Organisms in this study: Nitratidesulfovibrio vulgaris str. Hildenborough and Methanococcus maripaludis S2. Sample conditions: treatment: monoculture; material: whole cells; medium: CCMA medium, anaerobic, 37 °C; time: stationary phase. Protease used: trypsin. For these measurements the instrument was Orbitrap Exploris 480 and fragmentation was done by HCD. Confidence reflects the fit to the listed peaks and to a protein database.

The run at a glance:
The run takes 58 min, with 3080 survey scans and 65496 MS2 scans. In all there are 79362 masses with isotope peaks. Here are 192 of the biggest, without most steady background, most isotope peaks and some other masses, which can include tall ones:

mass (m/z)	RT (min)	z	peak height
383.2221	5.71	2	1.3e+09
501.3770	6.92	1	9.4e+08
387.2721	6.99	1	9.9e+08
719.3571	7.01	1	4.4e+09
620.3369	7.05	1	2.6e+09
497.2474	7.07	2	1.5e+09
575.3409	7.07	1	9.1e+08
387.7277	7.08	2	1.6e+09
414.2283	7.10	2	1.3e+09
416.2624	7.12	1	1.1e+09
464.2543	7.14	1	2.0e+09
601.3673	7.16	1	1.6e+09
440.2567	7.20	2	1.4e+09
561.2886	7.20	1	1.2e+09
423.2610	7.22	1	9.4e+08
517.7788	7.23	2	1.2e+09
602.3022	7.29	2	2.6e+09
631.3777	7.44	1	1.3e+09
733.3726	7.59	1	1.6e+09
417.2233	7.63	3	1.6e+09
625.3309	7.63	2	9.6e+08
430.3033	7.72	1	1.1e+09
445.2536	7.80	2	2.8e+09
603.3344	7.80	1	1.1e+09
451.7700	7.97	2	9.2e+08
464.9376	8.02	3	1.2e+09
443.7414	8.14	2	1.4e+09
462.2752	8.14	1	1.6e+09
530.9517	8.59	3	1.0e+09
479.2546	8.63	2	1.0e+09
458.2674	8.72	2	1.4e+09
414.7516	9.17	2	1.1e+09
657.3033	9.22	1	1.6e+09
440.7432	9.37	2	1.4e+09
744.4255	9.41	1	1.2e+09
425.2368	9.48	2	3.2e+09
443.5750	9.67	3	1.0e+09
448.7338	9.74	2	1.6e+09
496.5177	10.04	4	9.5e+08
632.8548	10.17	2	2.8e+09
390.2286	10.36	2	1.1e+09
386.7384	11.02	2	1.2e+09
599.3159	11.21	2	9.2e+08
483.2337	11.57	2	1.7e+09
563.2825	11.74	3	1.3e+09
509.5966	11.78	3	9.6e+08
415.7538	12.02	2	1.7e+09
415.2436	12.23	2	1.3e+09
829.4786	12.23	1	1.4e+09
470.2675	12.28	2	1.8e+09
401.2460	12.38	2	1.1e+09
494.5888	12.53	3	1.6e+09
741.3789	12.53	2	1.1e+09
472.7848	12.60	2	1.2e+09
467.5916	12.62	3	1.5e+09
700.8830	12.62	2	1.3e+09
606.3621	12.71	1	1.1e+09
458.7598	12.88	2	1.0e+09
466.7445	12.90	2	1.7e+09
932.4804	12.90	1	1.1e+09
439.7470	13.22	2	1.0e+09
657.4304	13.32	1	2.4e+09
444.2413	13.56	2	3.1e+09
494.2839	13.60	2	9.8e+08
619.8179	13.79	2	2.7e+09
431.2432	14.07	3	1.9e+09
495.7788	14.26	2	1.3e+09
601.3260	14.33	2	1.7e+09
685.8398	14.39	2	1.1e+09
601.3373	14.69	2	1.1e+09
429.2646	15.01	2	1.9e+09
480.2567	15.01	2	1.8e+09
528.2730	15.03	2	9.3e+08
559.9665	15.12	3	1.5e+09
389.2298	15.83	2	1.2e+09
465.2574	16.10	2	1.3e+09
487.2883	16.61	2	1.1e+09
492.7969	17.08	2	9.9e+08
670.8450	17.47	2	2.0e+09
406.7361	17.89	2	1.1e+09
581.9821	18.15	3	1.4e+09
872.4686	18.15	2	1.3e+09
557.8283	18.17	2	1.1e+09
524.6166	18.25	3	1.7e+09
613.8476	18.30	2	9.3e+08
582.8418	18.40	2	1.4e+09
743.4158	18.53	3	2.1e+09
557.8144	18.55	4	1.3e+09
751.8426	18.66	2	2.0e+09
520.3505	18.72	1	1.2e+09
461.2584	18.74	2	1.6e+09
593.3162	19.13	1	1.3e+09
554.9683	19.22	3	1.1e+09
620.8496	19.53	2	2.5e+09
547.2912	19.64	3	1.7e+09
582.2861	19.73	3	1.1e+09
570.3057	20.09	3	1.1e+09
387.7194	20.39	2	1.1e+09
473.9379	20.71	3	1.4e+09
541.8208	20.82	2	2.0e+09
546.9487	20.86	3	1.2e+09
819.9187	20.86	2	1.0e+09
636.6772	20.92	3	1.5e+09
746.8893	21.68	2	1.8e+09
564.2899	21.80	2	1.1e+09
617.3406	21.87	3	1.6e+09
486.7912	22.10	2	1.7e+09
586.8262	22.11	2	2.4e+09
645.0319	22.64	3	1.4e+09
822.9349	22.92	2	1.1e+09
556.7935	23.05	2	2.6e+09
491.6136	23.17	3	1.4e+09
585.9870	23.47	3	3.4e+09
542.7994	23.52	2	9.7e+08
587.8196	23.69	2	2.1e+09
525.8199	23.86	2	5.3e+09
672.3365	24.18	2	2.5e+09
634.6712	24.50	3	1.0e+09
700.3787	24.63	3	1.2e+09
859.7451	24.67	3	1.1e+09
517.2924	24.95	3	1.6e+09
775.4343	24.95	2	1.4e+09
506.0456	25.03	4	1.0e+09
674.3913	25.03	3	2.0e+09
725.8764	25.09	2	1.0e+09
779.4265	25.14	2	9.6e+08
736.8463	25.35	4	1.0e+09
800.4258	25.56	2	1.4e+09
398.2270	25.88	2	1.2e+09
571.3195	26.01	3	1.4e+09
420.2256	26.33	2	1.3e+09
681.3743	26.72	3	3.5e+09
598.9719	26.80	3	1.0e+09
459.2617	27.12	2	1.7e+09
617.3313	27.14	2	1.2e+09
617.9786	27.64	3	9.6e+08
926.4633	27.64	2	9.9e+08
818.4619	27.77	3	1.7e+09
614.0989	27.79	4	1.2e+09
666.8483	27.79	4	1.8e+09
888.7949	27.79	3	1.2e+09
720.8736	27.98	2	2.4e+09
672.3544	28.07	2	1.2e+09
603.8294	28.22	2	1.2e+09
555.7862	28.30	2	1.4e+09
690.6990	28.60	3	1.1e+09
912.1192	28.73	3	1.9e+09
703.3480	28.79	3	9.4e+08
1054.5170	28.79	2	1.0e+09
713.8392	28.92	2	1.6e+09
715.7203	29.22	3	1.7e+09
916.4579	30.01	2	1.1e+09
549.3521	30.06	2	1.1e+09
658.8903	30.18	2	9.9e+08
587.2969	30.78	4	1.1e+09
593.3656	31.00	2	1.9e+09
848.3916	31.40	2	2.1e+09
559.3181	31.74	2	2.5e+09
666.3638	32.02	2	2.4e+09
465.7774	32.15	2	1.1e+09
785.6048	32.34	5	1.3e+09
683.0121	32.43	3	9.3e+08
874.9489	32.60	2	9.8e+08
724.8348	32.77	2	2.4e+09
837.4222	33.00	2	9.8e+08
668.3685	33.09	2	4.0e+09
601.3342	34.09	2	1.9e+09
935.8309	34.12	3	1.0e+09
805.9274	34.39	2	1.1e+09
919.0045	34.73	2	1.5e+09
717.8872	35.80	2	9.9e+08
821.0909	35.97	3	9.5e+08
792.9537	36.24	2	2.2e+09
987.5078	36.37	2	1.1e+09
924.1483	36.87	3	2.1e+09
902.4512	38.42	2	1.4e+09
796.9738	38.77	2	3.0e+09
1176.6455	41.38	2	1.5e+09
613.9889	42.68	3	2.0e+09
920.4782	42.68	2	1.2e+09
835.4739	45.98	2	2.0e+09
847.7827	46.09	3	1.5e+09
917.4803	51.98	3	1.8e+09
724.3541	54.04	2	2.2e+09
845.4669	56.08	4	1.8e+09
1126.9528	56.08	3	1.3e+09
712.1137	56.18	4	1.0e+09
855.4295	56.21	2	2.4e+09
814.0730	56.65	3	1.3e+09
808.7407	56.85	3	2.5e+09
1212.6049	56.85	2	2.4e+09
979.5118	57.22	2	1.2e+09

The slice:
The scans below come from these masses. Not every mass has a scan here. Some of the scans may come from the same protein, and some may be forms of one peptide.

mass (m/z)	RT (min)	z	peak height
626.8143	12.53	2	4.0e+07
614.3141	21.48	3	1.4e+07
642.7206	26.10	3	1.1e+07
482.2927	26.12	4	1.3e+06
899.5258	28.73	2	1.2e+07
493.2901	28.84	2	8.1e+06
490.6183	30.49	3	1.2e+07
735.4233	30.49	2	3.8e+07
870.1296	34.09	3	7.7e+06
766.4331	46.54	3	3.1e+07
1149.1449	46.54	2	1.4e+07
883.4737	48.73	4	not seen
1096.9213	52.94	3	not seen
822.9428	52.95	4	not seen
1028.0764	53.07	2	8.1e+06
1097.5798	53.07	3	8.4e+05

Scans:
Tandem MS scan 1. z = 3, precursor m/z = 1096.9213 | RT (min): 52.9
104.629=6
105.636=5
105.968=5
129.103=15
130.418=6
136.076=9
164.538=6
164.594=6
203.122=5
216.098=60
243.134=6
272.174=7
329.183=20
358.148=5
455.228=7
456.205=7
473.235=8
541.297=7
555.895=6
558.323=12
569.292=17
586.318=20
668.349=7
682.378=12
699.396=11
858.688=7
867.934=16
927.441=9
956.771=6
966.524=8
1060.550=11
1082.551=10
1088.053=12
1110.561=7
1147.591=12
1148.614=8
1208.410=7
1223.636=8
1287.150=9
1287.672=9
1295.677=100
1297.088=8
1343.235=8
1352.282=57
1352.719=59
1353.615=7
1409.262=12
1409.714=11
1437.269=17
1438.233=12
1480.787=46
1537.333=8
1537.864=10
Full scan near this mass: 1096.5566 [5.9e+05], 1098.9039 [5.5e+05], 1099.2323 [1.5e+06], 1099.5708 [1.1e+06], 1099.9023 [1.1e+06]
Annotation: 966.524 = y8, 1295.677 = y23 2+, 1437.269 = y26 2+, 1480.787 = y27 2+, 1537.333 = y28 2+, 216.098 = b2, 329.183 = b3, 473.235 = b5, 586.318 = b6, 699.396 = b7, 129.103 = y1-H2O, 1287.150 = y23-NH3 2+, 455.228 = b5-H2O, 456.205 = b5-NH3, 569.292 = b6-NH3, 682.378 = b7-NH3, 558.323 = a6, 243.134 = int. EI, 136.076 = imm. Y
Proposed sequence: TNISGILPTVSEILENVQKNGDNALKEYTK
Estimated probability: 90%
Protein: Histidinol dehydrogenase (hisD, P60862)

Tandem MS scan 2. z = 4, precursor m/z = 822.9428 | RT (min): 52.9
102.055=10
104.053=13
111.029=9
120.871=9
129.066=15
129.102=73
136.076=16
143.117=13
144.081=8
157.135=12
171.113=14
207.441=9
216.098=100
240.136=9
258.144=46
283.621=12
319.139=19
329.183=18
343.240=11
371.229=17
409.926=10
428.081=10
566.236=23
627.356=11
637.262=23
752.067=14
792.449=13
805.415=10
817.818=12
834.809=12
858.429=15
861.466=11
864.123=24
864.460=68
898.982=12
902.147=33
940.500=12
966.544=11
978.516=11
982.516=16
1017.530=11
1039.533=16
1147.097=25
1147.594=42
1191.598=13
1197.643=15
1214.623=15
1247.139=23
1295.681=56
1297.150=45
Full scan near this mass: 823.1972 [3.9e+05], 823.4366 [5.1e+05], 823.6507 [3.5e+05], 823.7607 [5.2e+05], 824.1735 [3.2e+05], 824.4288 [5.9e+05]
The same neutral mass as scan 1, at another charge and at about the same time. Shared peaks include that scan's b2, b3, y8 and y23 2+.
Annotation: 966.544 = y8, 861.466 = y15 2+, 982.516 = y17 2+, 1147.097 = y20 2+, 1247.139 = y22 2+, 1295.681 = y23 2+, 864.123 = y23 3+, 216.098 = b2, 329.183 = b3, 129.102 = y1-H2O, 240.136 = int. ISG-H2O, 258.144 = int. ISG, 371.229 = int. LKE, 102.055 = imm. E, 136.076 = imm. Y, 864.460 = y23 3+ isotope, 1147.594 = y20 2+ isotope
Proposed sequence: TNISGILPTVSEILENVQKNGDNALKEYTK
Estimated probability: 60%
Protein: Histidinol dehydrogenase (hisD, P60862), if the peptide is right

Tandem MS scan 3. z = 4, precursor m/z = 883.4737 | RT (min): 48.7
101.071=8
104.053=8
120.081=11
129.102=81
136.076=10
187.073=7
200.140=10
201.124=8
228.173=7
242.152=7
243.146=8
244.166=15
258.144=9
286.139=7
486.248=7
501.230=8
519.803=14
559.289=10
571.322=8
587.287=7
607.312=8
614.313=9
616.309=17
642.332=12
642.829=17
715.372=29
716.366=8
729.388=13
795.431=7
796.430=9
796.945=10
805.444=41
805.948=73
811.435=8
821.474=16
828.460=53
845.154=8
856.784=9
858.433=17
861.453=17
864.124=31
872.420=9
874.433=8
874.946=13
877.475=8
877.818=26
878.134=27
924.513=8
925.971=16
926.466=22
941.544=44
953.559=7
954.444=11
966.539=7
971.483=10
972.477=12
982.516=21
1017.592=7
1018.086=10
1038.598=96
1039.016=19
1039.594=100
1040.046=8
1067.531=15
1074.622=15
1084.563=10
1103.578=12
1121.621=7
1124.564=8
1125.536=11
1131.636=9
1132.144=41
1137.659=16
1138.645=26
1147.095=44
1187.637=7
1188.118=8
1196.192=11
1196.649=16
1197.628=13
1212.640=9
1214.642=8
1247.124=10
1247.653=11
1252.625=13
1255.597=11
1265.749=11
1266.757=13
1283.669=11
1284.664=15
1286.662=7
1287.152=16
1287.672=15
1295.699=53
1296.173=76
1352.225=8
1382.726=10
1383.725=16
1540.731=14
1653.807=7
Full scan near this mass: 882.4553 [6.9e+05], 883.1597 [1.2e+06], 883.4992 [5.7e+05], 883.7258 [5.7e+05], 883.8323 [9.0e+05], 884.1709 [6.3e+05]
Relative to scan 1, this peptide measures about 242.12 Da heavier. Recurring here: that scan's y8 and y23 2+. Moved by the same mass: scan 1's b5 to 715.372 (b7 here), b6 to 828.460 (b8 here).
Annotation: 966.539 = y8, 1252.625 = y11, 861.453 = y15 2+, 925.971 = y16 2+, 982.516 = y17 2+, 1103.578 = y19 2+, 1147.095 = y20 2+, 1295.699 = y23 2+, 864.124 = y23 3+, 1352.225 = y24 2+, 243.146 = b2, 571.322 = b5, 715.372 = b7, 828.460 = b8, 941.544 = b9, 1038.598 = b10, 519.803 = b10 2+, 129.102 = y1-H2O, 795.431 = y14-H2O 2+, 1187.637 = y21-H2O 2+, 1188.118 = y21-NH3 2+, 1286.662 = y23-H2O 2+, 1287.152 = y23-NH3 2+, 811.435 = b8-NH3, 924.513 = b9-NH3, 1121.621 = b11-H2O, 1131.636 = b21-NH3 2+, 258.144 = int. ISG, 101.071 = imm. Q, 136.076 = imm. Y, 926.466 = y16 2+ isotope, 1039.594 = b10 isotope
Proposed sequence: NKTNISGILPTVSEILENVQKNGDNALKEYTK
Estimated probability: 90%
Protein: Histidinol dehydrogenase (hisD, P60862)

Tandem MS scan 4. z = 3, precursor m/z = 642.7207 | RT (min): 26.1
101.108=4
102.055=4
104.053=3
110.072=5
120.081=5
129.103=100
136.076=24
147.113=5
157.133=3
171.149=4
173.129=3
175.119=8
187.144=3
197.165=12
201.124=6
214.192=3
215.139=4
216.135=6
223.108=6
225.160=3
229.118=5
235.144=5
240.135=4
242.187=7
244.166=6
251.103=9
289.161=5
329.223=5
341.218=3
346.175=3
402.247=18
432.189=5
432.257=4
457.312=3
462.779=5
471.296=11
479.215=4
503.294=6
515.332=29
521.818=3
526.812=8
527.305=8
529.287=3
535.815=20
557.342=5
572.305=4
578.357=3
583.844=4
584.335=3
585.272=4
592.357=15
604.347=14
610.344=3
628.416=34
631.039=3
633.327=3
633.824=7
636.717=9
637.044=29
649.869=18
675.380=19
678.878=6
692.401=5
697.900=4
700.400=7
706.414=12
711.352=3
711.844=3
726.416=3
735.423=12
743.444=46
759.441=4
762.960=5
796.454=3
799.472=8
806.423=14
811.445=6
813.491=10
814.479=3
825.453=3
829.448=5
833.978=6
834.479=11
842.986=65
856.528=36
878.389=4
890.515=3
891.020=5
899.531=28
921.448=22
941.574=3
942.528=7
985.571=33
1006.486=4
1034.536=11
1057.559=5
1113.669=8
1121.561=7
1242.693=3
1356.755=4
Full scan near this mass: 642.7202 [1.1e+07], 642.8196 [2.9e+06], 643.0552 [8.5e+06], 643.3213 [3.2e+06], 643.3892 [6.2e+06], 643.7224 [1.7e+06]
Annotation: 175.119 = y1, 289.161 = y2, 402.247 = y3, 515.332 = y4, 628.416 = y5, 743.444 = y6, 856.528 = y7, 985.571 = y8, 1113.669 = y9, 557.342 = y9 2+, 1242.693 = y10, 1356.755 = y11, 678.878 = y11 2+, 735.423 = y12 2+, 799.472 = y13 2+, 842.986 = y14 2+, 899.531 = y15 2+, 242.187 = b2, 329.223 = b3, 457.312 = b4, 813.491 = b7, 941.574 = b8, 471.296 = b8 2+, 535.815 = b9 2+, 592.357 = b10 2+, 649.869 = b11 2+, 706.414 = b12 2+, 762.960 = b13 2+, 726.416 = y6-NH3, 833.978 = y14-H2O 2+, 834.479 = y14-NH3 2+, 890.515 = y15-H2O 2+, 891.020 = y15-NH3 2+, 225.160 = b2-NH3, 796.454 = b7-NH3, 462.779 = b8-NH3 2+, 526.812 = b9-H2O 2+, 527.305 = b9-NH3 2+, 583.844 = b10-NH3 2+, 697.900 = b12-NH3 2+, 101.108 = a1, 214.192 = a2, 636.717 = precursor-H2O 3+, 637.044 = precursor-NH3 3+, 173.129 = int. IS-CO, 201.124 = int. IS, 216.135 = int. SK, 229.118 = int. LD, 341.218 = int. ILN, 102.055 = imm. E
Proposed sequence: KISKLNEKELDIILNR
Estimated probability: 99%
Protein: Histidinol dehydrogenase (hisD, P60862)
Probably mixed in: YSLDMATASVAR (2+, m/z 642.82): 251.103 = b2, 432.257 = y4, 479.215 = b4, 503.294 = y5, 604.347 = y6, 675.380 = y7, 806.423 = y8, 921.448 = y9, 1034.536 = y10, 1121.561 = y11

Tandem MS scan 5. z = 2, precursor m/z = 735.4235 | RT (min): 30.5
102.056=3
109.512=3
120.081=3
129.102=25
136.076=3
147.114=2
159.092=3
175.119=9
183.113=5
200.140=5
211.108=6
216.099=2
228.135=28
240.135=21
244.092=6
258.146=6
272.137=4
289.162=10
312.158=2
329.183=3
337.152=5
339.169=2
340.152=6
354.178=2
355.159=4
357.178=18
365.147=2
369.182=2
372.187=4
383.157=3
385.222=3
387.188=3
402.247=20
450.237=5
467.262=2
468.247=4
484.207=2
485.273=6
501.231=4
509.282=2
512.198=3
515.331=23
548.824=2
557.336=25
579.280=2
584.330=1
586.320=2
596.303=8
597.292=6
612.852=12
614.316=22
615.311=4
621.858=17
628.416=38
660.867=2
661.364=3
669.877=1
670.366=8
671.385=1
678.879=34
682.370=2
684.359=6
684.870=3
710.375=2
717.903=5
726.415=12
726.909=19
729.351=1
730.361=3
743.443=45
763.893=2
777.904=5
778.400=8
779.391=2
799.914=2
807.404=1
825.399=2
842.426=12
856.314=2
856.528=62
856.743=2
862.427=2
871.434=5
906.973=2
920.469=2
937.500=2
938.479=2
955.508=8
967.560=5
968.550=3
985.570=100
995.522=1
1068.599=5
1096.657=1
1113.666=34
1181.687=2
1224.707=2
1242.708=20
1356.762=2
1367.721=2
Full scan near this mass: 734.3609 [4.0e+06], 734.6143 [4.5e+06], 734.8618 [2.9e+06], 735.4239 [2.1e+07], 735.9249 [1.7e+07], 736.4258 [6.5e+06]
Against scan 4, the neutral mass is about 456.31 Da lighter. Shared peaks include scan 4's y6, y7, y8, y9, y9 2+, y10, y11 and y11 2+. Shifted by that mass: scan 4's b7 to 357.178 (b3 here), b8 to 485.273 (b4 here).
Annotation: 175.119 = y1, 289.162 = y2, 402.247 = y3, 515.331 = y4, 628.416 = y5, 743.443 = y6, 856.528 = y7, 985.570 = y8, 1113.666 = y9, 557.336 = y9 2+, 1242.708 = y10, 621.858 = y10 2+, 1356.762 = y11, 678.879 = y11 2+, 228.135 = b2, 357.178 = b3, 485.273 = b4, 614.316 = b5, 842.426 = b7, 955.508 = b8, 1068.599 = b9, 1181.687 = b10, 272.137 = y2-NH3, 385.222 = y3-NH3, 967.560 = y8-H2O, 968.550 = y8-NH3, 548.824 = y9-NH3 2+, 1224.707 = y10-H2O, 612.852 = y10-H2O 2+, 669.877 = y11-H2O 2+, 670.366 = y11-NH3 2+, 211.108 = b2-NH3, 339.169 = b3-H2O, 340.152 = b3-NH3, 467.262 = b4-H2O, 468.247 = b4-NH3, 596.303 = b5-H2O, 597.292 = b5-NH3, 710.375 = b6-NH3, 825.399 = b7-NH3, 937.500 = b8-H2O, 938.479 = b8-NH3, 200.140 = a2, 329.183 = a3, 586.320 = a5, 726.415 = precursor-H2O 2+, 726.909 = precursor-NH3 2+, 216.099 = int. NE-CO, 240.135 = int. EK-H2O, 244.092 = int. NE, 258.146 = int. EK, 354.178 = int. NEK-H2O, 372.187 = int. NEK, 387.188 = int. EKE, 501.231 = int. NEKE, 102.056 = imm. E
Proposed sequence: LNEKELDIILNR
Estimated probability: 99%
Protein: Histidinol dehydrogenase (hisD, P60862)

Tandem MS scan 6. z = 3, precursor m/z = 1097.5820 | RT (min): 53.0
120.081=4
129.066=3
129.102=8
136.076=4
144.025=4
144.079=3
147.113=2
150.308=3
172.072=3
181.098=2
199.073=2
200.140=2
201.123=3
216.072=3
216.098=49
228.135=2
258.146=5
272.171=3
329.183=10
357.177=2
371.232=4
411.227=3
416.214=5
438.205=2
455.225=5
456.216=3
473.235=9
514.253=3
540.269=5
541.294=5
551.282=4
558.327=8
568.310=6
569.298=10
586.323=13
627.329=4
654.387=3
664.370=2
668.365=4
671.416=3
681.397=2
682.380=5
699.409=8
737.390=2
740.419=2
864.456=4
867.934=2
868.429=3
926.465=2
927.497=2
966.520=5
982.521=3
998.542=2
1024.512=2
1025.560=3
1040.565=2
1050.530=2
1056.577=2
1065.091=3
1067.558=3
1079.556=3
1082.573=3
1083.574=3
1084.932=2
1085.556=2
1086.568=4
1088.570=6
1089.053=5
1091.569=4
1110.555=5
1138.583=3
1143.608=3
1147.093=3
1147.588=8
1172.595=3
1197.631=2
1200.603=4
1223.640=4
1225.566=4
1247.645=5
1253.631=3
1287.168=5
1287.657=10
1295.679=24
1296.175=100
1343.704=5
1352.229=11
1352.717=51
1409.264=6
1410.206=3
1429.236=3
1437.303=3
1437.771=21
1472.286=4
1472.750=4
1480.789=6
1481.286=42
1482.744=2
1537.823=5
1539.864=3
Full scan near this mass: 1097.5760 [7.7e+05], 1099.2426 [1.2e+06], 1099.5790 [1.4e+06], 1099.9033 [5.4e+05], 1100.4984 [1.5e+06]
Annotation: 147.113 = y1, 411.227 = y3, 540.269 = y4, 668.365 = y5, 966.520 = y8, 1138.583 = y10, 926.465 = y16 2+, 1147.588 = y20 2+, 1247.645 = y22 2+, 1296.175 = y23 2+, 1352.717 = y24 2+, 1409.264 = y25 2+, 1437.771 = y26 2+, 1481.286 = y27 2+, 1537.823 = y28 2+, 216.098 = b2, 329.183 = b3, 416.214 = b4, 473.235 = b5, 586.323 = b6, 699.409 = b7, 129.102 = y1-H2O, 1287.168 = y23-H2O 2+, 1287.657 = y23-NH3 2+, 1343.704 = y24-H2O 2+, 1429.236 = y26-NH3 2+, 1472.286 = y27-H2O 2+, 1472.750 = y27-NH3 2+, 199.073 = b2-NH3, 455.225 = b5-H2O, 456.216 = b5-NH3, 568.310 = b6-H2O, 569.298 = b6-NH3, 681.397 = b7-H2O, 682.380 = b7-NH3, 558.327 = a6, 671.416 = a7, 1091.569 = precursor-NH3 3+, 200.140 = int. NI-CO, 201.123 = int. IS, 228.135 = int. NI, 258.146 = int. KE, 357.177 = int. LEN, 371.232 = int. LKE, 514.253 = int. PTVSE, 136.076 = imm. Y
Proposed sequence: TNISGILPTVSEILENVQKN(+0.98)GDNALKEYTK at M+1
Estimated probability: 70%
Alternatives: TNISGILPTVSEILEN(+0.98)VQKNGDNALKEYTK at M+1, probability 15%
Protein: Histidinol dehydrogenase (hisD, P60862)

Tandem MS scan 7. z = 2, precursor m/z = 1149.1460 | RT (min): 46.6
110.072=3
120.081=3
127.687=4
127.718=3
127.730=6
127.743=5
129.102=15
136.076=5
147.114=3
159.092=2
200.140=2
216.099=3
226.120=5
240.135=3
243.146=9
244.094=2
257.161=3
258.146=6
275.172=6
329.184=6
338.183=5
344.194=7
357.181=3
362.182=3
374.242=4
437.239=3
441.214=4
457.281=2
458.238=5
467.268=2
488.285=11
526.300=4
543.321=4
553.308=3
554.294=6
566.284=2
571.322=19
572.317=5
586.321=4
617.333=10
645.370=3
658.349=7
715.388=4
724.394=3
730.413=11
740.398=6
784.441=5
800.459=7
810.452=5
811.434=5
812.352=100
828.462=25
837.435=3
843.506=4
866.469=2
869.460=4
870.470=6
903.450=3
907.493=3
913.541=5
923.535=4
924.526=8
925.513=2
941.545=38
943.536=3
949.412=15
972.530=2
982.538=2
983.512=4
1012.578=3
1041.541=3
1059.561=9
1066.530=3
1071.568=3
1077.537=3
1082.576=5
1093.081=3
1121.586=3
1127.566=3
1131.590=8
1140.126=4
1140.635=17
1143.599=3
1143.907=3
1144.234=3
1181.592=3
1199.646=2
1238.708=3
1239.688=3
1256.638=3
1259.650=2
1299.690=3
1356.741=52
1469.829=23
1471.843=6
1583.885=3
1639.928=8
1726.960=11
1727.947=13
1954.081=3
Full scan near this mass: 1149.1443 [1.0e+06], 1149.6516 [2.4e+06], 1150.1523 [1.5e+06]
Relative to scan 3, the neutral mass is about 1233.59 Da lighter. Recurring here: scan 3's b2, b5, b8 and b9.
Annotation: 147.114 = y1, 275.172 = y2, 374.242 = y3, 488.285 = y4, 617.333 = y5, 730.413 = y6, 843.506 = y7, 972.530 = y8, 1059.561 = y9, 1356.741 = y12, 1469.829 = y13, 1639.928 = y15, 1726.960 = y16, 1954.081 = y18, 243.146 = b2, 344.194 = b3, 458.238 = b4, 571.322 = b5, 658.349 = b6, 828.462 = b8, 941.545 = b9, 1238.708 = b12, 784.441 = b15 2+, 129.102 = y1-H2O, 257.161 = y2-H2O, 258.146 = y2-NH3, 226.120 = b2-NH3, 441.214 = b4-NH3, 553.308 = b5-H2O, 554.294 = b5-NH3, 810.452 = b8-H2O, 811.434 = b8-NH3, 923.535 = b9-H2O, 924.526 = b9-NH3, 1140.635 = precursor-NH3 2+, 216.099 = int. TN, 244.094 = int. EN, 329.184 = int. TNI, 457.281 = int. KTNI
Proposed sequence: NKTNISGILPTVSEILENVQK
Estimated probability: 99%
Protein: Histidinol dehydrogenase (hisD, P60862)

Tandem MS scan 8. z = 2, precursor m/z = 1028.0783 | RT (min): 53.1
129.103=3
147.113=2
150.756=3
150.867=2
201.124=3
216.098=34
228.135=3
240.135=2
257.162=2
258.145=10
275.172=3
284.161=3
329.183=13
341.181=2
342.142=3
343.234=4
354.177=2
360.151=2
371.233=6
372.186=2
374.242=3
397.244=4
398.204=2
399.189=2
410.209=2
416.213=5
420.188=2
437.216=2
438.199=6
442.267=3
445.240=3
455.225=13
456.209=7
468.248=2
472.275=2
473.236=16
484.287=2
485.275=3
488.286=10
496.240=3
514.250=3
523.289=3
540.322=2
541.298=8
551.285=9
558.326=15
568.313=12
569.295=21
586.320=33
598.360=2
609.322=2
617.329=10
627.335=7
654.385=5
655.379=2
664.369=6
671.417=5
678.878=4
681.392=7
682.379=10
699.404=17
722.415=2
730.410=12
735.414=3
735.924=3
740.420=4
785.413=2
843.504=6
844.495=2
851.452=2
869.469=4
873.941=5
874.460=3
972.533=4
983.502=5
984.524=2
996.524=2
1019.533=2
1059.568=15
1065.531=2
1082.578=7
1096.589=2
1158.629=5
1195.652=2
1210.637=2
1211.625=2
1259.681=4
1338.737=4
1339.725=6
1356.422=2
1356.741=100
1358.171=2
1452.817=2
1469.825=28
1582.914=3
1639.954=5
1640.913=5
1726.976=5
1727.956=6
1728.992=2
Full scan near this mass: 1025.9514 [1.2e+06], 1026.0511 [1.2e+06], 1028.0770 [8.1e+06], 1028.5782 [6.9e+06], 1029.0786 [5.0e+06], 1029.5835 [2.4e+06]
Relative to scan 7, the neutral mass is about 242.14 Da lighter. Recurring here: scan 7's y6, y7, y8, y9, y12, y13, y15 and y16. Shifted by that mass: that scan's b4 to 216.098 (b2 here), b5 to 329.183 (b3 here), b6 to 416.213 (b4 here), b8 to 586.320 (b6 here), b9 to 699.404 (b7 here).
Annotation: 147.113 = y1, 275.172 = y2, 374.242 = y3, 488.286 = y4, 617.329 = y5, 730.410 = y6, 843.504 = y7, 972.533 = y8, 1059.568 = y9, 1158.629 = y10, 1259.681 = y11, 1356.741 = y12, 678.878 = y12 2+, 1469.825 = y13, 735.414 = y13 2+, 1582.914 = y14, 1639.954 = y15, 1726.976 = y16, 216.098 = b2, 329.183 = b3, 416.213 = b4, 473.236 = b5, 586.320 = b6, 699.404 = b7, 129.103 = y1-H2O, 257.162 = y2-H2O, 258.145 = y2-NH3, 1338.737 = y12-H2O, 1339.725 = y12-NH3, 1452.817 = y13-NH3, 398.204 = b4-H2O, 399.189 = b4-NH3, 455.225 = b5-H2O, 456.209 = b5-NH3, 568.313 = b6-H2O, 569.295 = b6-NH3, 681.392 = b7-H2O, 682.379 = b7-NH3, 445.240 = a5, 558.326 = a6, 201.124 = int. IS, 228.135 = int. NI, 371.233 = int. ISGI, 372.186 = int. NISG, 514.250 = int. PTVSE, 627.335 = int. PTVSEI
Proposed sequence: TNISGILPTVSEILENVQK
Estimated probability: 99%
Protein: Histidinol dehydrogenase (hisD, P60862)

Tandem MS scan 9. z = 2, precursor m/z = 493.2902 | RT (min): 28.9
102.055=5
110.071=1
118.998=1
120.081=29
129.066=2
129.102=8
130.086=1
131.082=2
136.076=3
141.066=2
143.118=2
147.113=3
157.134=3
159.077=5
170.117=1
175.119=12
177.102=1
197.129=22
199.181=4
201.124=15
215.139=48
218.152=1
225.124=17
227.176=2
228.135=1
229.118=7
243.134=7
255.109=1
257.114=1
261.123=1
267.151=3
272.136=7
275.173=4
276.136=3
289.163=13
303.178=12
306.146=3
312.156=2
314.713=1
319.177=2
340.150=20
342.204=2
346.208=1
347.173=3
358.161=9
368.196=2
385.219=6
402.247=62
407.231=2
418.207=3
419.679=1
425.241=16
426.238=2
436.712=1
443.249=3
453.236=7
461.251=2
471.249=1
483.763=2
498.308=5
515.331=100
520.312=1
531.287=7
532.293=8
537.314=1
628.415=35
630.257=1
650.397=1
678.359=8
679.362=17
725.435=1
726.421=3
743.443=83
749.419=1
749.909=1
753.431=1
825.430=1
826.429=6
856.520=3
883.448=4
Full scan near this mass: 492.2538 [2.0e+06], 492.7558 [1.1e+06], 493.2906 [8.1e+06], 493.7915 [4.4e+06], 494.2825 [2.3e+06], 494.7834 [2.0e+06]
Relative to scan 5, this peptide measures about 484.27 Da lighter. Recurring here: that scan's y1, y2, y3, y4, y5, y6 and y7. Moved by the same mass: that scan's b7 to 358.161 (b3 here), b8 to 471.249 (b4 here).
Annotation: 175.119 = y1, 289.163 = y2, 402.247 = y3, 515.331 = y4, 628.415 = y5, 314.713 = y5 2+, 743.443 = y6, 856.520 = y7, 243.134 = b2, 358.161 = b3, 471.249 = b4, 272.136 = y2-NH3, 385.219 = y3-NH3, 498.308 = y4-NH3, 725.435 = y6-H2O, 726.421 = y6-NH3, 225.124 = b2-H2O, 340.150 = b3-H2O, 453.236 = b4-H2O, 102.055 = a1, 215.139 = a2, 443.249 = a4, 199.181 = int. II-CO, 201.124 = int. LD-CO, 227.176 = int. II, 228.135 = int. LN, 229.118 = int. LD, 342.204 = int. LDI
Proposed sequence: ELDIILNR
Estimated probability: 99%
Protein: Histidinol dehydrogenase (hisD, P60862)
Probably mixed in: TGFFLDQR (2+, m/z 492.25): 159.077 = b2, 303.178 = y2, 306.146 = b3, 418.207 = y3, 531.287 = y4, 678.359 = y5, 825.430 = y6

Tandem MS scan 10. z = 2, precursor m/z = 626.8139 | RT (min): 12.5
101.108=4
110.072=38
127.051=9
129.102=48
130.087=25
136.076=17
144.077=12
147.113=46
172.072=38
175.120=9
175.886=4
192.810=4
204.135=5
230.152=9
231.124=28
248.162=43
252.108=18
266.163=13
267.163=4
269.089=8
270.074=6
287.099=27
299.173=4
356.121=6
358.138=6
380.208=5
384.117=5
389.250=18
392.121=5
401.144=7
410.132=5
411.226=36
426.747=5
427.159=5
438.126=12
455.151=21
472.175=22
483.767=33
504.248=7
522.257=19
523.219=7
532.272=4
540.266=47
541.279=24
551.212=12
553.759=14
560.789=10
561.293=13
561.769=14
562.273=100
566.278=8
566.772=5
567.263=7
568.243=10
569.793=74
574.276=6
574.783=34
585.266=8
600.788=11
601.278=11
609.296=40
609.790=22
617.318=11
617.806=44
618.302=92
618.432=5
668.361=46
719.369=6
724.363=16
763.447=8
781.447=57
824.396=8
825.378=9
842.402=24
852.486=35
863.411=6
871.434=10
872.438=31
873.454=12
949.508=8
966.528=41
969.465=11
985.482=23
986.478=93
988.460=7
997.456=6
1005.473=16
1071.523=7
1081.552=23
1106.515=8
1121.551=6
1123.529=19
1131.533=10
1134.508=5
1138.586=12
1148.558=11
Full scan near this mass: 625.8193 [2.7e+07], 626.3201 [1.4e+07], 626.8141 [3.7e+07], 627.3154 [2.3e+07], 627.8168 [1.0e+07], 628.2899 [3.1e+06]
Annotation: 147.113 = y1, 248.162 = y2, 411.226 = y3, 540.266 = y4, 668.361 = y5, 781.447 = y6, 852.486 = y7, 426.747 = y7 2+, 966.528 = y8, 483.767 = y8 2+, 1081.552 = y9, 541.279 = y9 2+, 1138.586 = y10, 569.793 = y10 2+, 172.072 = b2, 287.099 = b3, 401.144 = b4, 472.175 = b5, 585.266 = b6, 842.402 = b8, 1005.473 = b9, 1106.515 = b10, 553.759 = b10 2+, 129.102 = y1-H2O, 130.087 = y1-NH3, 230.152 = y2-H2O, 522.257 = y4-H2O, 763.447 = y6-H2O, 949.508 = y8-NH3, 532.272 = y9-H2O 2+, 1121.551 = y10-NH3, 560.789 = y10-H2O 2+, 269.089 = b3-H2O, 270.074 = b3-NH3, 384.117 = b4-NH3, 455.151 = b5-NH3, 567.263 = b6-H2O, 568.243 = b6-NH3, 824.396 = b8-H2O, 825.378 = b8-NH3, 144.077 = a2, 617.806 = precursor-H2O 2+, 618.302 = precursor-NH3 2+, 299.173 = int. NAL, 358.138 = int. GDNA, 101.108 = imm. K, 136.076 = imm. Y, 561.293 = y10-H2O 2+ isotope
Proposed sequence: NGDNALKEYTK
Estimated probability: 99%
Protein: Histidinol dehydrogenase (hisD, P60862)

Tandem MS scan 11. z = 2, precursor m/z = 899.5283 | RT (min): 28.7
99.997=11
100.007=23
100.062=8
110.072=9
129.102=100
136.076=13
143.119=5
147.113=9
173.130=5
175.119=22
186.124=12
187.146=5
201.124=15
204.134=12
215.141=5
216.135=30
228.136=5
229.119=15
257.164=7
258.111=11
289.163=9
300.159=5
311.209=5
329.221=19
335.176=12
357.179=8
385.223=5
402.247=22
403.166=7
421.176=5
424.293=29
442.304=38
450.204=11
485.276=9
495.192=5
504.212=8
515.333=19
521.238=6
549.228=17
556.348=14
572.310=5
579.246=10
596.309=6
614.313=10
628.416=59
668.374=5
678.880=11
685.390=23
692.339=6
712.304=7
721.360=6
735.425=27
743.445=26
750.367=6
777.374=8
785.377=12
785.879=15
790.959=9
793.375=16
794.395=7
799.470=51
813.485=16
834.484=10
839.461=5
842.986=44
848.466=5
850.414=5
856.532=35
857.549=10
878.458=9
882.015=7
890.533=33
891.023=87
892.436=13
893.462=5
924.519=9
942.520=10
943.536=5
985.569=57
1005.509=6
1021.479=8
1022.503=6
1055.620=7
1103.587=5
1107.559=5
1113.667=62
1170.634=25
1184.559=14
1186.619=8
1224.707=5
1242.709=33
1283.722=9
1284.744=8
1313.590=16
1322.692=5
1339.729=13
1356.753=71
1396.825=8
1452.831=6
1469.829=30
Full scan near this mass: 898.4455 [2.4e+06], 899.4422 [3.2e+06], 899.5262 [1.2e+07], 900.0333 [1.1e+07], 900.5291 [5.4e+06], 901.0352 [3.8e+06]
Relative to scan 4, the neutral mass is about 128.10 Da lighter. Shared peaks include scan 4's y8, y9, y10, y11, y11 2+, y12 2+, y13 2+ and y14 2+. Moved by the same mass: that scan's b3 to 201.124 (b2 here), b4 to 329.221 (b3 here), b7 to 685.390 (b6 here), b8 to 813.485 (b7 here).
Annotation: 175.119 = y1, 289.163 = y2, 402.247 = y3, 515.333 = y4, 628.416 = y5, 743.445 = y6, 856.532 = y7, 985.569 = y8, 1113.667 = y9, 1242.709 = y10, 1356.753 = y11, 678.880 = y11 2+, 1469.829 = y12, 735.425 = y12 2+, 799.470 = y13 2+, 842.986 = y14 2+, 201.124 = b2, 329.221 = b3, 442.304 = b4, 556.348 = b5, 685.390 = b6, 813.485 = b7, 942.520 = b8, 1055.620 = b9, 1170.634 = b10, 1283.722 = b11, 385.223 = y3-NH3, 1224.707 = y10-H2O, 1339.729 = y11-NH3, 790.959 = y13-NH3 2+, 311.209 = b3-H2O, 424.293 = b4-H2O, 924.519 = b8-H2O, 173.130 = a2, 891.023 = precursor-NH3 2+, 216.135 = int. SK, 228.136 = int. LN, 229.119 = int. LD, 357.179 = int. LNE, 485.276 = int. KLNE
Proposed sequence: ISKLNEKELDIILNR
Estimated probability: 99%
Protein: Histidinol dehydrogenase (hisD, P60862)

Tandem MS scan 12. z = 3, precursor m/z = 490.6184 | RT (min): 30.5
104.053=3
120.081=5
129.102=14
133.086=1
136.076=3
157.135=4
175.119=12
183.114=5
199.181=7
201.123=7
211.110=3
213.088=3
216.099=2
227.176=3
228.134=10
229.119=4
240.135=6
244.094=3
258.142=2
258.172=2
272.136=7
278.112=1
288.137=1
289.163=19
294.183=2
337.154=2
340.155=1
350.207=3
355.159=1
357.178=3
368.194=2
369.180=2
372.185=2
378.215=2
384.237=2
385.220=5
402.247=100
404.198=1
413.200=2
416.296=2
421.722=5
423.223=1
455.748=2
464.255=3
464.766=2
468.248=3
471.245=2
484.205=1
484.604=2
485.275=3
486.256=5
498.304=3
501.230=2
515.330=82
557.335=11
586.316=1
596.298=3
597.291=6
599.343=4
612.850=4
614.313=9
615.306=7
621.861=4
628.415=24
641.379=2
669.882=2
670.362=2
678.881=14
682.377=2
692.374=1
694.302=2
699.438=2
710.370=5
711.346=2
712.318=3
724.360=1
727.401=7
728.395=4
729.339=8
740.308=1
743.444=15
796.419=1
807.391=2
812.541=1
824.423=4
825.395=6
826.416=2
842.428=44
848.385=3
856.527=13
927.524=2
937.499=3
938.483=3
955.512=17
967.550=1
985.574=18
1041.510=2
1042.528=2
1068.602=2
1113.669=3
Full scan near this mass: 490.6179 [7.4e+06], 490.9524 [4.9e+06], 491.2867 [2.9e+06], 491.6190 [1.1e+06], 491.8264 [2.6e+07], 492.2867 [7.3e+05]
Same neutral mass as scan 5, in a different charge state and at about the same time. Recurring here: scan 5's y5, y6, y7, y8, y9, y9 2+, y10 2+ and y11 2+.
Annotation: 175.119 = y1, 289.163 = y2, 402.247 = y3, 515.330 = y4, 258.172 = y4 2+, 628.415 = y5, 743.444 = y6, 856.527 = y7, 985.574 = y8, 1113.669 = y9, 557.335 = y9 2+, 621.861 = y10 2+, 678.881 = y11 2+, 228.134 = b2, 357.178 = b3, 485.275 = b4, 614.313 = b5, 727.401 = b6, 842.428 = b7, 421.722 = b7 2+, 955.512 = b8, 1068.602 = b9, 272.136 = y2-NH3, 384.237 = y3-H2O, 385.220 = y3-NH3, 498.304 = y4-NH3, 967.550 = y8-H2O, 612.850 = y10-H2O 2+, 669.882 = y11-H2O 2+, 670.362 = y11-NH3 2+, 211.110 = b2-NH3, 340.155 = b3-NH3, 468.248 = b4-NH3, 596.298 = b5-H2O, 597.291 = b5-NH3, 710.370 = b6-NH3, 824.423 = b7-H2O, 825.395 = b7-NH3, 413.200 = b7-NH3 2+, 937.499 = b8-H2O, 938.483 = b8-NH3, 927.524 = a8, 199.181 = int. II-CO, 201.123 = int. LD-CO, 216.099 = int. NE-CO, 227.176 = int. II, 229.119 = int. LD, 244.094 = int. NE, 471.245 = int. ELDI, 486.256 = int. KELD, 501.230 = int. NEKE
Proposed sequence: LNEKELDIILNR
Estimated probability: 99%
Protein: Histidinol dehydrogenase (hisD, P60862)

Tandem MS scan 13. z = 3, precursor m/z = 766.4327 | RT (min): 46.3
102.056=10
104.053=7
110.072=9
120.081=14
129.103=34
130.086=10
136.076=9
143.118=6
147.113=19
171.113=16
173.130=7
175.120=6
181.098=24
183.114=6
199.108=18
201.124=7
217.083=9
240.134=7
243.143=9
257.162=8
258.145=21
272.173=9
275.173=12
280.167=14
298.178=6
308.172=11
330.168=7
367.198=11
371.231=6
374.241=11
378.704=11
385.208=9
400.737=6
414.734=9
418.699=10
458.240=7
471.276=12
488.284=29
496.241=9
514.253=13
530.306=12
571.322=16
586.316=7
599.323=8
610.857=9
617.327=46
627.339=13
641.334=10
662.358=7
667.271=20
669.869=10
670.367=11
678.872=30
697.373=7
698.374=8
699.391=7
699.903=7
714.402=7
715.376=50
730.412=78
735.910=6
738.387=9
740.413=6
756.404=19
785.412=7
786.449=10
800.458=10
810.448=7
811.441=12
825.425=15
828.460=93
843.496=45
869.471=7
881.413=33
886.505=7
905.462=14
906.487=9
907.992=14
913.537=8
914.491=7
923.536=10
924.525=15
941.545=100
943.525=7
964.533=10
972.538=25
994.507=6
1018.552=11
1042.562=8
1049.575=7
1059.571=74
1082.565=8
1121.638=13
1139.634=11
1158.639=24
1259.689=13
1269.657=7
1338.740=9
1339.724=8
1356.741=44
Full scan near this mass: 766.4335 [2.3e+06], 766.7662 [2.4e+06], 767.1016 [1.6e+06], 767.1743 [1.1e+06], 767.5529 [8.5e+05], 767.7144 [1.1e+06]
Same neutral mass as scan 7, in a different charge state and at about the same time. Shared peaks include scan 7's y3, y4, y5, y6, y7, y8, y9 and y12.
Annotation: 147.113 = y1, 275.173 = y2, 374.241 = y3, 488.284 = y4, 617.327 = y5, 730.412 = y6, 843.496 = y7, 972.538 = y8, 1059.571 = y9, 1158.639 = y10, 1259.689 = y11, 1356.741 = y12, 678.872 = y12 2+, 243.143 = b2, 458.240 = b4, 571.322 = b5, 715.376 = b7, 828.460 = b8, 414.734 = b8 2+, 941.545 = b9, 471.276 = b9 2+, 129.103 = y1-H2O, 130.086 = y1-NH3, 257.162 = y2-H2O, 258.145 = y2-NH3, 599.323 = y5-H2O, 1338.740 = y12-H2O, 1339.724 = y12-NH3, 669.869 = y12-H2O 2+, 670.367 = y12-NH3 2+, 810.448 = b8-H2O, 811.441 = b8-NH3, 923.536 = b9-H2O, 924.525 = b9-NH3, 1121.638 = b11-H2O, 610.857 = b12-H2O 2+, 143.118 = int. GI-CO, 171.113 = int. GI, 173.130 = int. IS-CO, 181.098 = int. PT-H2O, 183.114 = int. IS-H2O, 199.108 = int. PT, 201.124 = int. IS, 217.083 = int. SE, 280.167 = int. PTV-H2O, 298.178 = int. PTV, 330.168 = int. SEI, 371.231 = int. ISGI, 385.208 = int. PTVS, 514.253 = int. PTVSE, 627.339 = int. PTVSEI, 102.056 = imm. E
Proposed sequence: NKTNISGILPTVSEILENVQK
Estimated probability: 99%
Protein: Histidinol dehydrogenase (hisD, P60862)

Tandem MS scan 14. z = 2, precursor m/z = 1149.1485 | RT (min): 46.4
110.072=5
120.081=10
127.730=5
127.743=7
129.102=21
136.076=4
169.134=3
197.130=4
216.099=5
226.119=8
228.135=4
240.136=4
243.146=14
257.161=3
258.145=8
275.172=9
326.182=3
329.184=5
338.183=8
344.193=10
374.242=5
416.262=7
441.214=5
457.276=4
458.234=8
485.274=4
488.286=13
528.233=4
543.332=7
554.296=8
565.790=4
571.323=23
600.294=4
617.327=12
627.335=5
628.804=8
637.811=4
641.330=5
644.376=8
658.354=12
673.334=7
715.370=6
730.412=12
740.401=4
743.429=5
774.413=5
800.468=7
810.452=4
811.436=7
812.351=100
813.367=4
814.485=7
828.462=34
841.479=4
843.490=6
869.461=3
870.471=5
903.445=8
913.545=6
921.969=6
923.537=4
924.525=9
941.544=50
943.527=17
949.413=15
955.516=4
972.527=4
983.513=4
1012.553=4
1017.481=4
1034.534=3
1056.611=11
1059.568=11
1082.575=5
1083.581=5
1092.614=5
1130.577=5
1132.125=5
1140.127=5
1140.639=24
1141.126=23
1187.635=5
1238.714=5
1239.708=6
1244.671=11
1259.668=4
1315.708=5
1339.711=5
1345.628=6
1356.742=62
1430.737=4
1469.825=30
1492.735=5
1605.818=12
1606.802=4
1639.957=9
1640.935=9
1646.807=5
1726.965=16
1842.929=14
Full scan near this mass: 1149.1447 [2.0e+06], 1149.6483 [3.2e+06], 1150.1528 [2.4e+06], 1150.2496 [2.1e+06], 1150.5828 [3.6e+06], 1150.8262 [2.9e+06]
The same precursor as scan 7 and at about the same time. Recurring here: scan 7's y5, y6, y7, y8, y9, y12, y13 and y16.
Annotation: 275.172 = y2, 374.242 = y3, 488.286 = y4, 617.327 = y5, 730.412 = y6, 843.490 = y7, 972.527 = y8, 1059.568 = y9, 1356.742 = y12, 1469.825 = y13, 1726.965 = y16, 243.146 = b2, 344.193 = b3, 458.234 = b4, 571.323 = b5, 658.354 = b6, 715.370 = b7, 828.462 = b8, 941.544 = b9, 1238.714 = b12, 129.102 = y1-H2O, 257.161 = y2-H2O, 258.145 = y2-NH3, 600.294 = y5-NH3, 955.516 = y8-NH3, 1339.711 = y12-NH3, 226.119 = b2-NH3, 326.182 = b3-H2O, 441.214 = b4-NH3, 554.296 = b5-NH3, 641.330 = b6-NH3, 810.452 = b8-H2O, 811.436 = b8-NH3, 923.537 = b9-H2O, 924.525 = b9-NH3, 800.468 = a8, 913.545 = a9, 1140.127 = precursor-H2O 2+, 1140.639 = precursor-NH3 2+, 216.099 = int. TN, 228.135 = int. NI, 329.184 = int. TNI, 457.276 = int. KTNI, 627.335 = int. PTVSEI, 1239.708 = b12 isotope
Proposed sequence: NKTNISGILPTVSEILENVQK
Estimated probability: 99%
Protein: Histidinol dehydrogenase (hisD, P60862)
Probably mixed in: KGGAMASSNVGGLSGAFIPVSEDAGMIEAVEVGALR (3+, m/z 1149.92): 416.262 = y4, 644.376 = y6, 814.485 = y8, 943.527 = y9, 1017.481 = b12, 1056.611 = y10, 1244.671 = y12, 1315.708 = y13, 1430.737 = y14, 1492.735 = b17, 1605.818 = b18, 1646.807 = y16, 1842.929 = y18

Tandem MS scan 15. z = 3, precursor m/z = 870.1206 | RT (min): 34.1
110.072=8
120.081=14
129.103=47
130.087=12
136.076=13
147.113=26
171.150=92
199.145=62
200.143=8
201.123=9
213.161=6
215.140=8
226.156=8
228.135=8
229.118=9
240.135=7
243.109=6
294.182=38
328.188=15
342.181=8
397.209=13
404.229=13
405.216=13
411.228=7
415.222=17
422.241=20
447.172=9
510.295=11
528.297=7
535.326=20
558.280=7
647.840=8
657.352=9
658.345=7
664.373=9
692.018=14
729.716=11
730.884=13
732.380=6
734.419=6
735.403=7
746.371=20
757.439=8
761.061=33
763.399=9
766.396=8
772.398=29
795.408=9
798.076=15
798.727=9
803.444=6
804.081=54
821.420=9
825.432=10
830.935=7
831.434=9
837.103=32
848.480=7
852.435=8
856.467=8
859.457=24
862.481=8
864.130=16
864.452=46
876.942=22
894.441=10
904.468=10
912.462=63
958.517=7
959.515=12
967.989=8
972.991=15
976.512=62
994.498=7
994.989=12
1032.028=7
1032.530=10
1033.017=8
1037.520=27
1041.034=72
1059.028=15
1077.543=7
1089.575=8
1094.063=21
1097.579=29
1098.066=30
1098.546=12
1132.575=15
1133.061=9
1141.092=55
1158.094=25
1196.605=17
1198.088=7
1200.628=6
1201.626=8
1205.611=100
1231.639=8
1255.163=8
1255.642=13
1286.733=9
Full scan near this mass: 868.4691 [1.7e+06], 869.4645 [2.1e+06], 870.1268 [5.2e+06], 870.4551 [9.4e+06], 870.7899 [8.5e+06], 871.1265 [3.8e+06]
Annotation: 147.113 = y1, 294.182 = y2, 422.241 = y3, 535.326 = y4, 664.373 = y5, 1077.543 = y8, 730.884 = y11 2+, 795.408 = y12 2+, 876.942 = y13 2+, 912.462 = y14 2+, 976.512 = y15 2+, 1041.034 = y16 2+, 1097.579 = y17 2+, 1141.092 = y18 2+, 761.061 = y18 3+, 1205.611 = y19 2+, 804.081 = y19 3+, 1255.163 = y20 2+, 837.103 = y20 3+, 199.145 = b2, 328.188 = b3, 415.222 = b4, 528.297 = b5, 657.352 = b6, 856.467 = b8, 830.935 = b14 2+, 904.468 = b15 2+, 972.991 = b16 2+, 1037.520 = b17 2+, 1094.063 = b18 2+, 1158.094 = b19 2+, 1231.639 = b20 2+, 129.103 = y1-H2O, 130.087 = y1-NH3, 404.229 = y3-H2O, 405.216 = y3-NH3, 967.989 = y15-NH3 2+, 1032.028 = y16-H2O 2+, 1032.530 = y16-NH3 2+, 1132.575 = y18-NH3 2+, 1196.605 = y19-H2O 2+, 397.209 = b4-H2O, 510.295 = b5-H2O, 171.150 = a2, 864.130 = precursor-H2O 3+, 864.452 = precursor-NH3 3+, 201.123 = int. SL, 228.135 = int. NI, 229.118 = int. VE, 110.072 = imm. H, 120.081 = imm. F, 136.076 = imm. Y, 831.434 = b14 2+ isotope
Proposed sequence: VVESLEKAYENIREFHEIQFK
Estimated probability: 99%
Protein: Histidinol dehydrogenase (hisD, P60862)
Probably mixed in: TTDELPKPSPNLINQVIGQDEAVK (3+, m/z 869.47): 447.172 = b4, 746.371 = y7, 859.457 = y8, 1200.628 = y11

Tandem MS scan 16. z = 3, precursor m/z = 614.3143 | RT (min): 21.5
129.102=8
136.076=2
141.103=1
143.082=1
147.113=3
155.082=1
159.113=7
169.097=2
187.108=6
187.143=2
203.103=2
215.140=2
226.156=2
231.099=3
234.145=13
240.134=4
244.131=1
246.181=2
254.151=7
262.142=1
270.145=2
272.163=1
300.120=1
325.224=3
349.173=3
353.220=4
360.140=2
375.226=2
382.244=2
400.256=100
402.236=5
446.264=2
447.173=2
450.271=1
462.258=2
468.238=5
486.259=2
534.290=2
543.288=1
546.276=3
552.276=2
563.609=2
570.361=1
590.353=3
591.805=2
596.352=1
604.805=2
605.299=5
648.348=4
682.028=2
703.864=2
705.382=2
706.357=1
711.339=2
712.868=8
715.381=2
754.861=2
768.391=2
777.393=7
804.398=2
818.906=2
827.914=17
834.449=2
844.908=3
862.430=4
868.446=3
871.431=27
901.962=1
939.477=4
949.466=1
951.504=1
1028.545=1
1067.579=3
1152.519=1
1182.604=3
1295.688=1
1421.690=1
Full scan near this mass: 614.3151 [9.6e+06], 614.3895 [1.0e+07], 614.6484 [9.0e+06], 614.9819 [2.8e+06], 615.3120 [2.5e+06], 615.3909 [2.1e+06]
Annotation: 147.113 = y1, 234.145 = y2, 349.173 = y3, 462.258 = y4, 590.353 = y5, 705.382 = y6, 868.446 = y7, 939.477 = y8, 1067.579 = y9, 534.290 = y9 2+, 1182.604 = y10, 591.805 = y10 2+, 1295.688 = y11, 648.348 = y11 2+, 712.868 = y12 2+, 777.393 = y13 2+, 827.914 = y14 2+, 552.276 = y14 3+, 871.431 = y15 2+, 187.108 = b2, 804.398 = b14 2+, 129.102 = y1-H2O, 703.864 = y12-H2O 2+, 768.391 = y13-H2O 2+, 818.906 = y14-H2O 2+, 862.430 = y15-H2O 2+, 169.097 = b2-H2O, 270.145 = b3-H2O, 159.113 = a2, 203.103 = int. TE-CO, 231.099 = int. TE, 244.131 = int. DK, 360.140 = int. TEE, 447.173 = int. STEE, 486.259 = int. EIDK, 136.076 = imm. Y
Proposed sequence: VSTEEIDKAYDKIDSK
Estimated probability: 99%
Protein: Histidinol dehydrogenase (hisD, P60862)

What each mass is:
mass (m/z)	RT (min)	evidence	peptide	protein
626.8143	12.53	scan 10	NGDNALKEYTK	hisD
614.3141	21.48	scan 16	VSTEEIDKAYDKIDSK	hisD
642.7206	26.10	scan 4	KISKLNEKELDIILNR	hisD
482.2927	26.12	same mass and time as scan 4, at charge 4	KISKLNEKELDIILNR	hisD
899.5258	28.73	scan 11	ISKLNEKELDIILNR	hisD
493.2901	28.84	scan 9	ELDIILNR	hisD
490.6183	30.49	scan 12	LNEKELDIILNR	hisD
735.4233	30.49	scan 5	LNEKELDIILNR	hisD
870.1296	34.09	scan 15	VVESLEKAYENIREFHEIQFK	hisD
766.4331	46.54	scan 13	NKTNISGILPTVSEILENVQK	hisD
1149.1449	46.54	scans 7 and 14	NKTNISGILPTVSEILENVQK	hisD
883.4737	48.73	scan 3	NKTNISGILPTVSEILENVQKNGDNALKEYTK	hisD
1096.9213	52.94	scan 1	TNISGILPTVSEILENVQKNGDNALKEYTK	hisD
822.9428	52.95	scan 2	TNISGILPTVSEILENVQKNGDNALKEYTK (uncertain)	hisD, if the peptide is right
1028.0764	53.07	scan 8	TNISGILPTVSEILENVQK	hisD
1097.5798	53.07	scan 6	TNISGILPTVSEILENVQKN(+0.98)GDNALKEYTK at M+1 (uncertain)	hisD

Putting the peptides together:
- Scans 1, 3, 4, 5, 6, 7, 8, 9, 10, 11, 12, 13, 14, 15 and 16: 11 peptides of Histidinol dehydrogenase (hisD, P60862). These scans cover residues 5-52 and 64-100 of its 424 residues. Scan 2 may belong here too.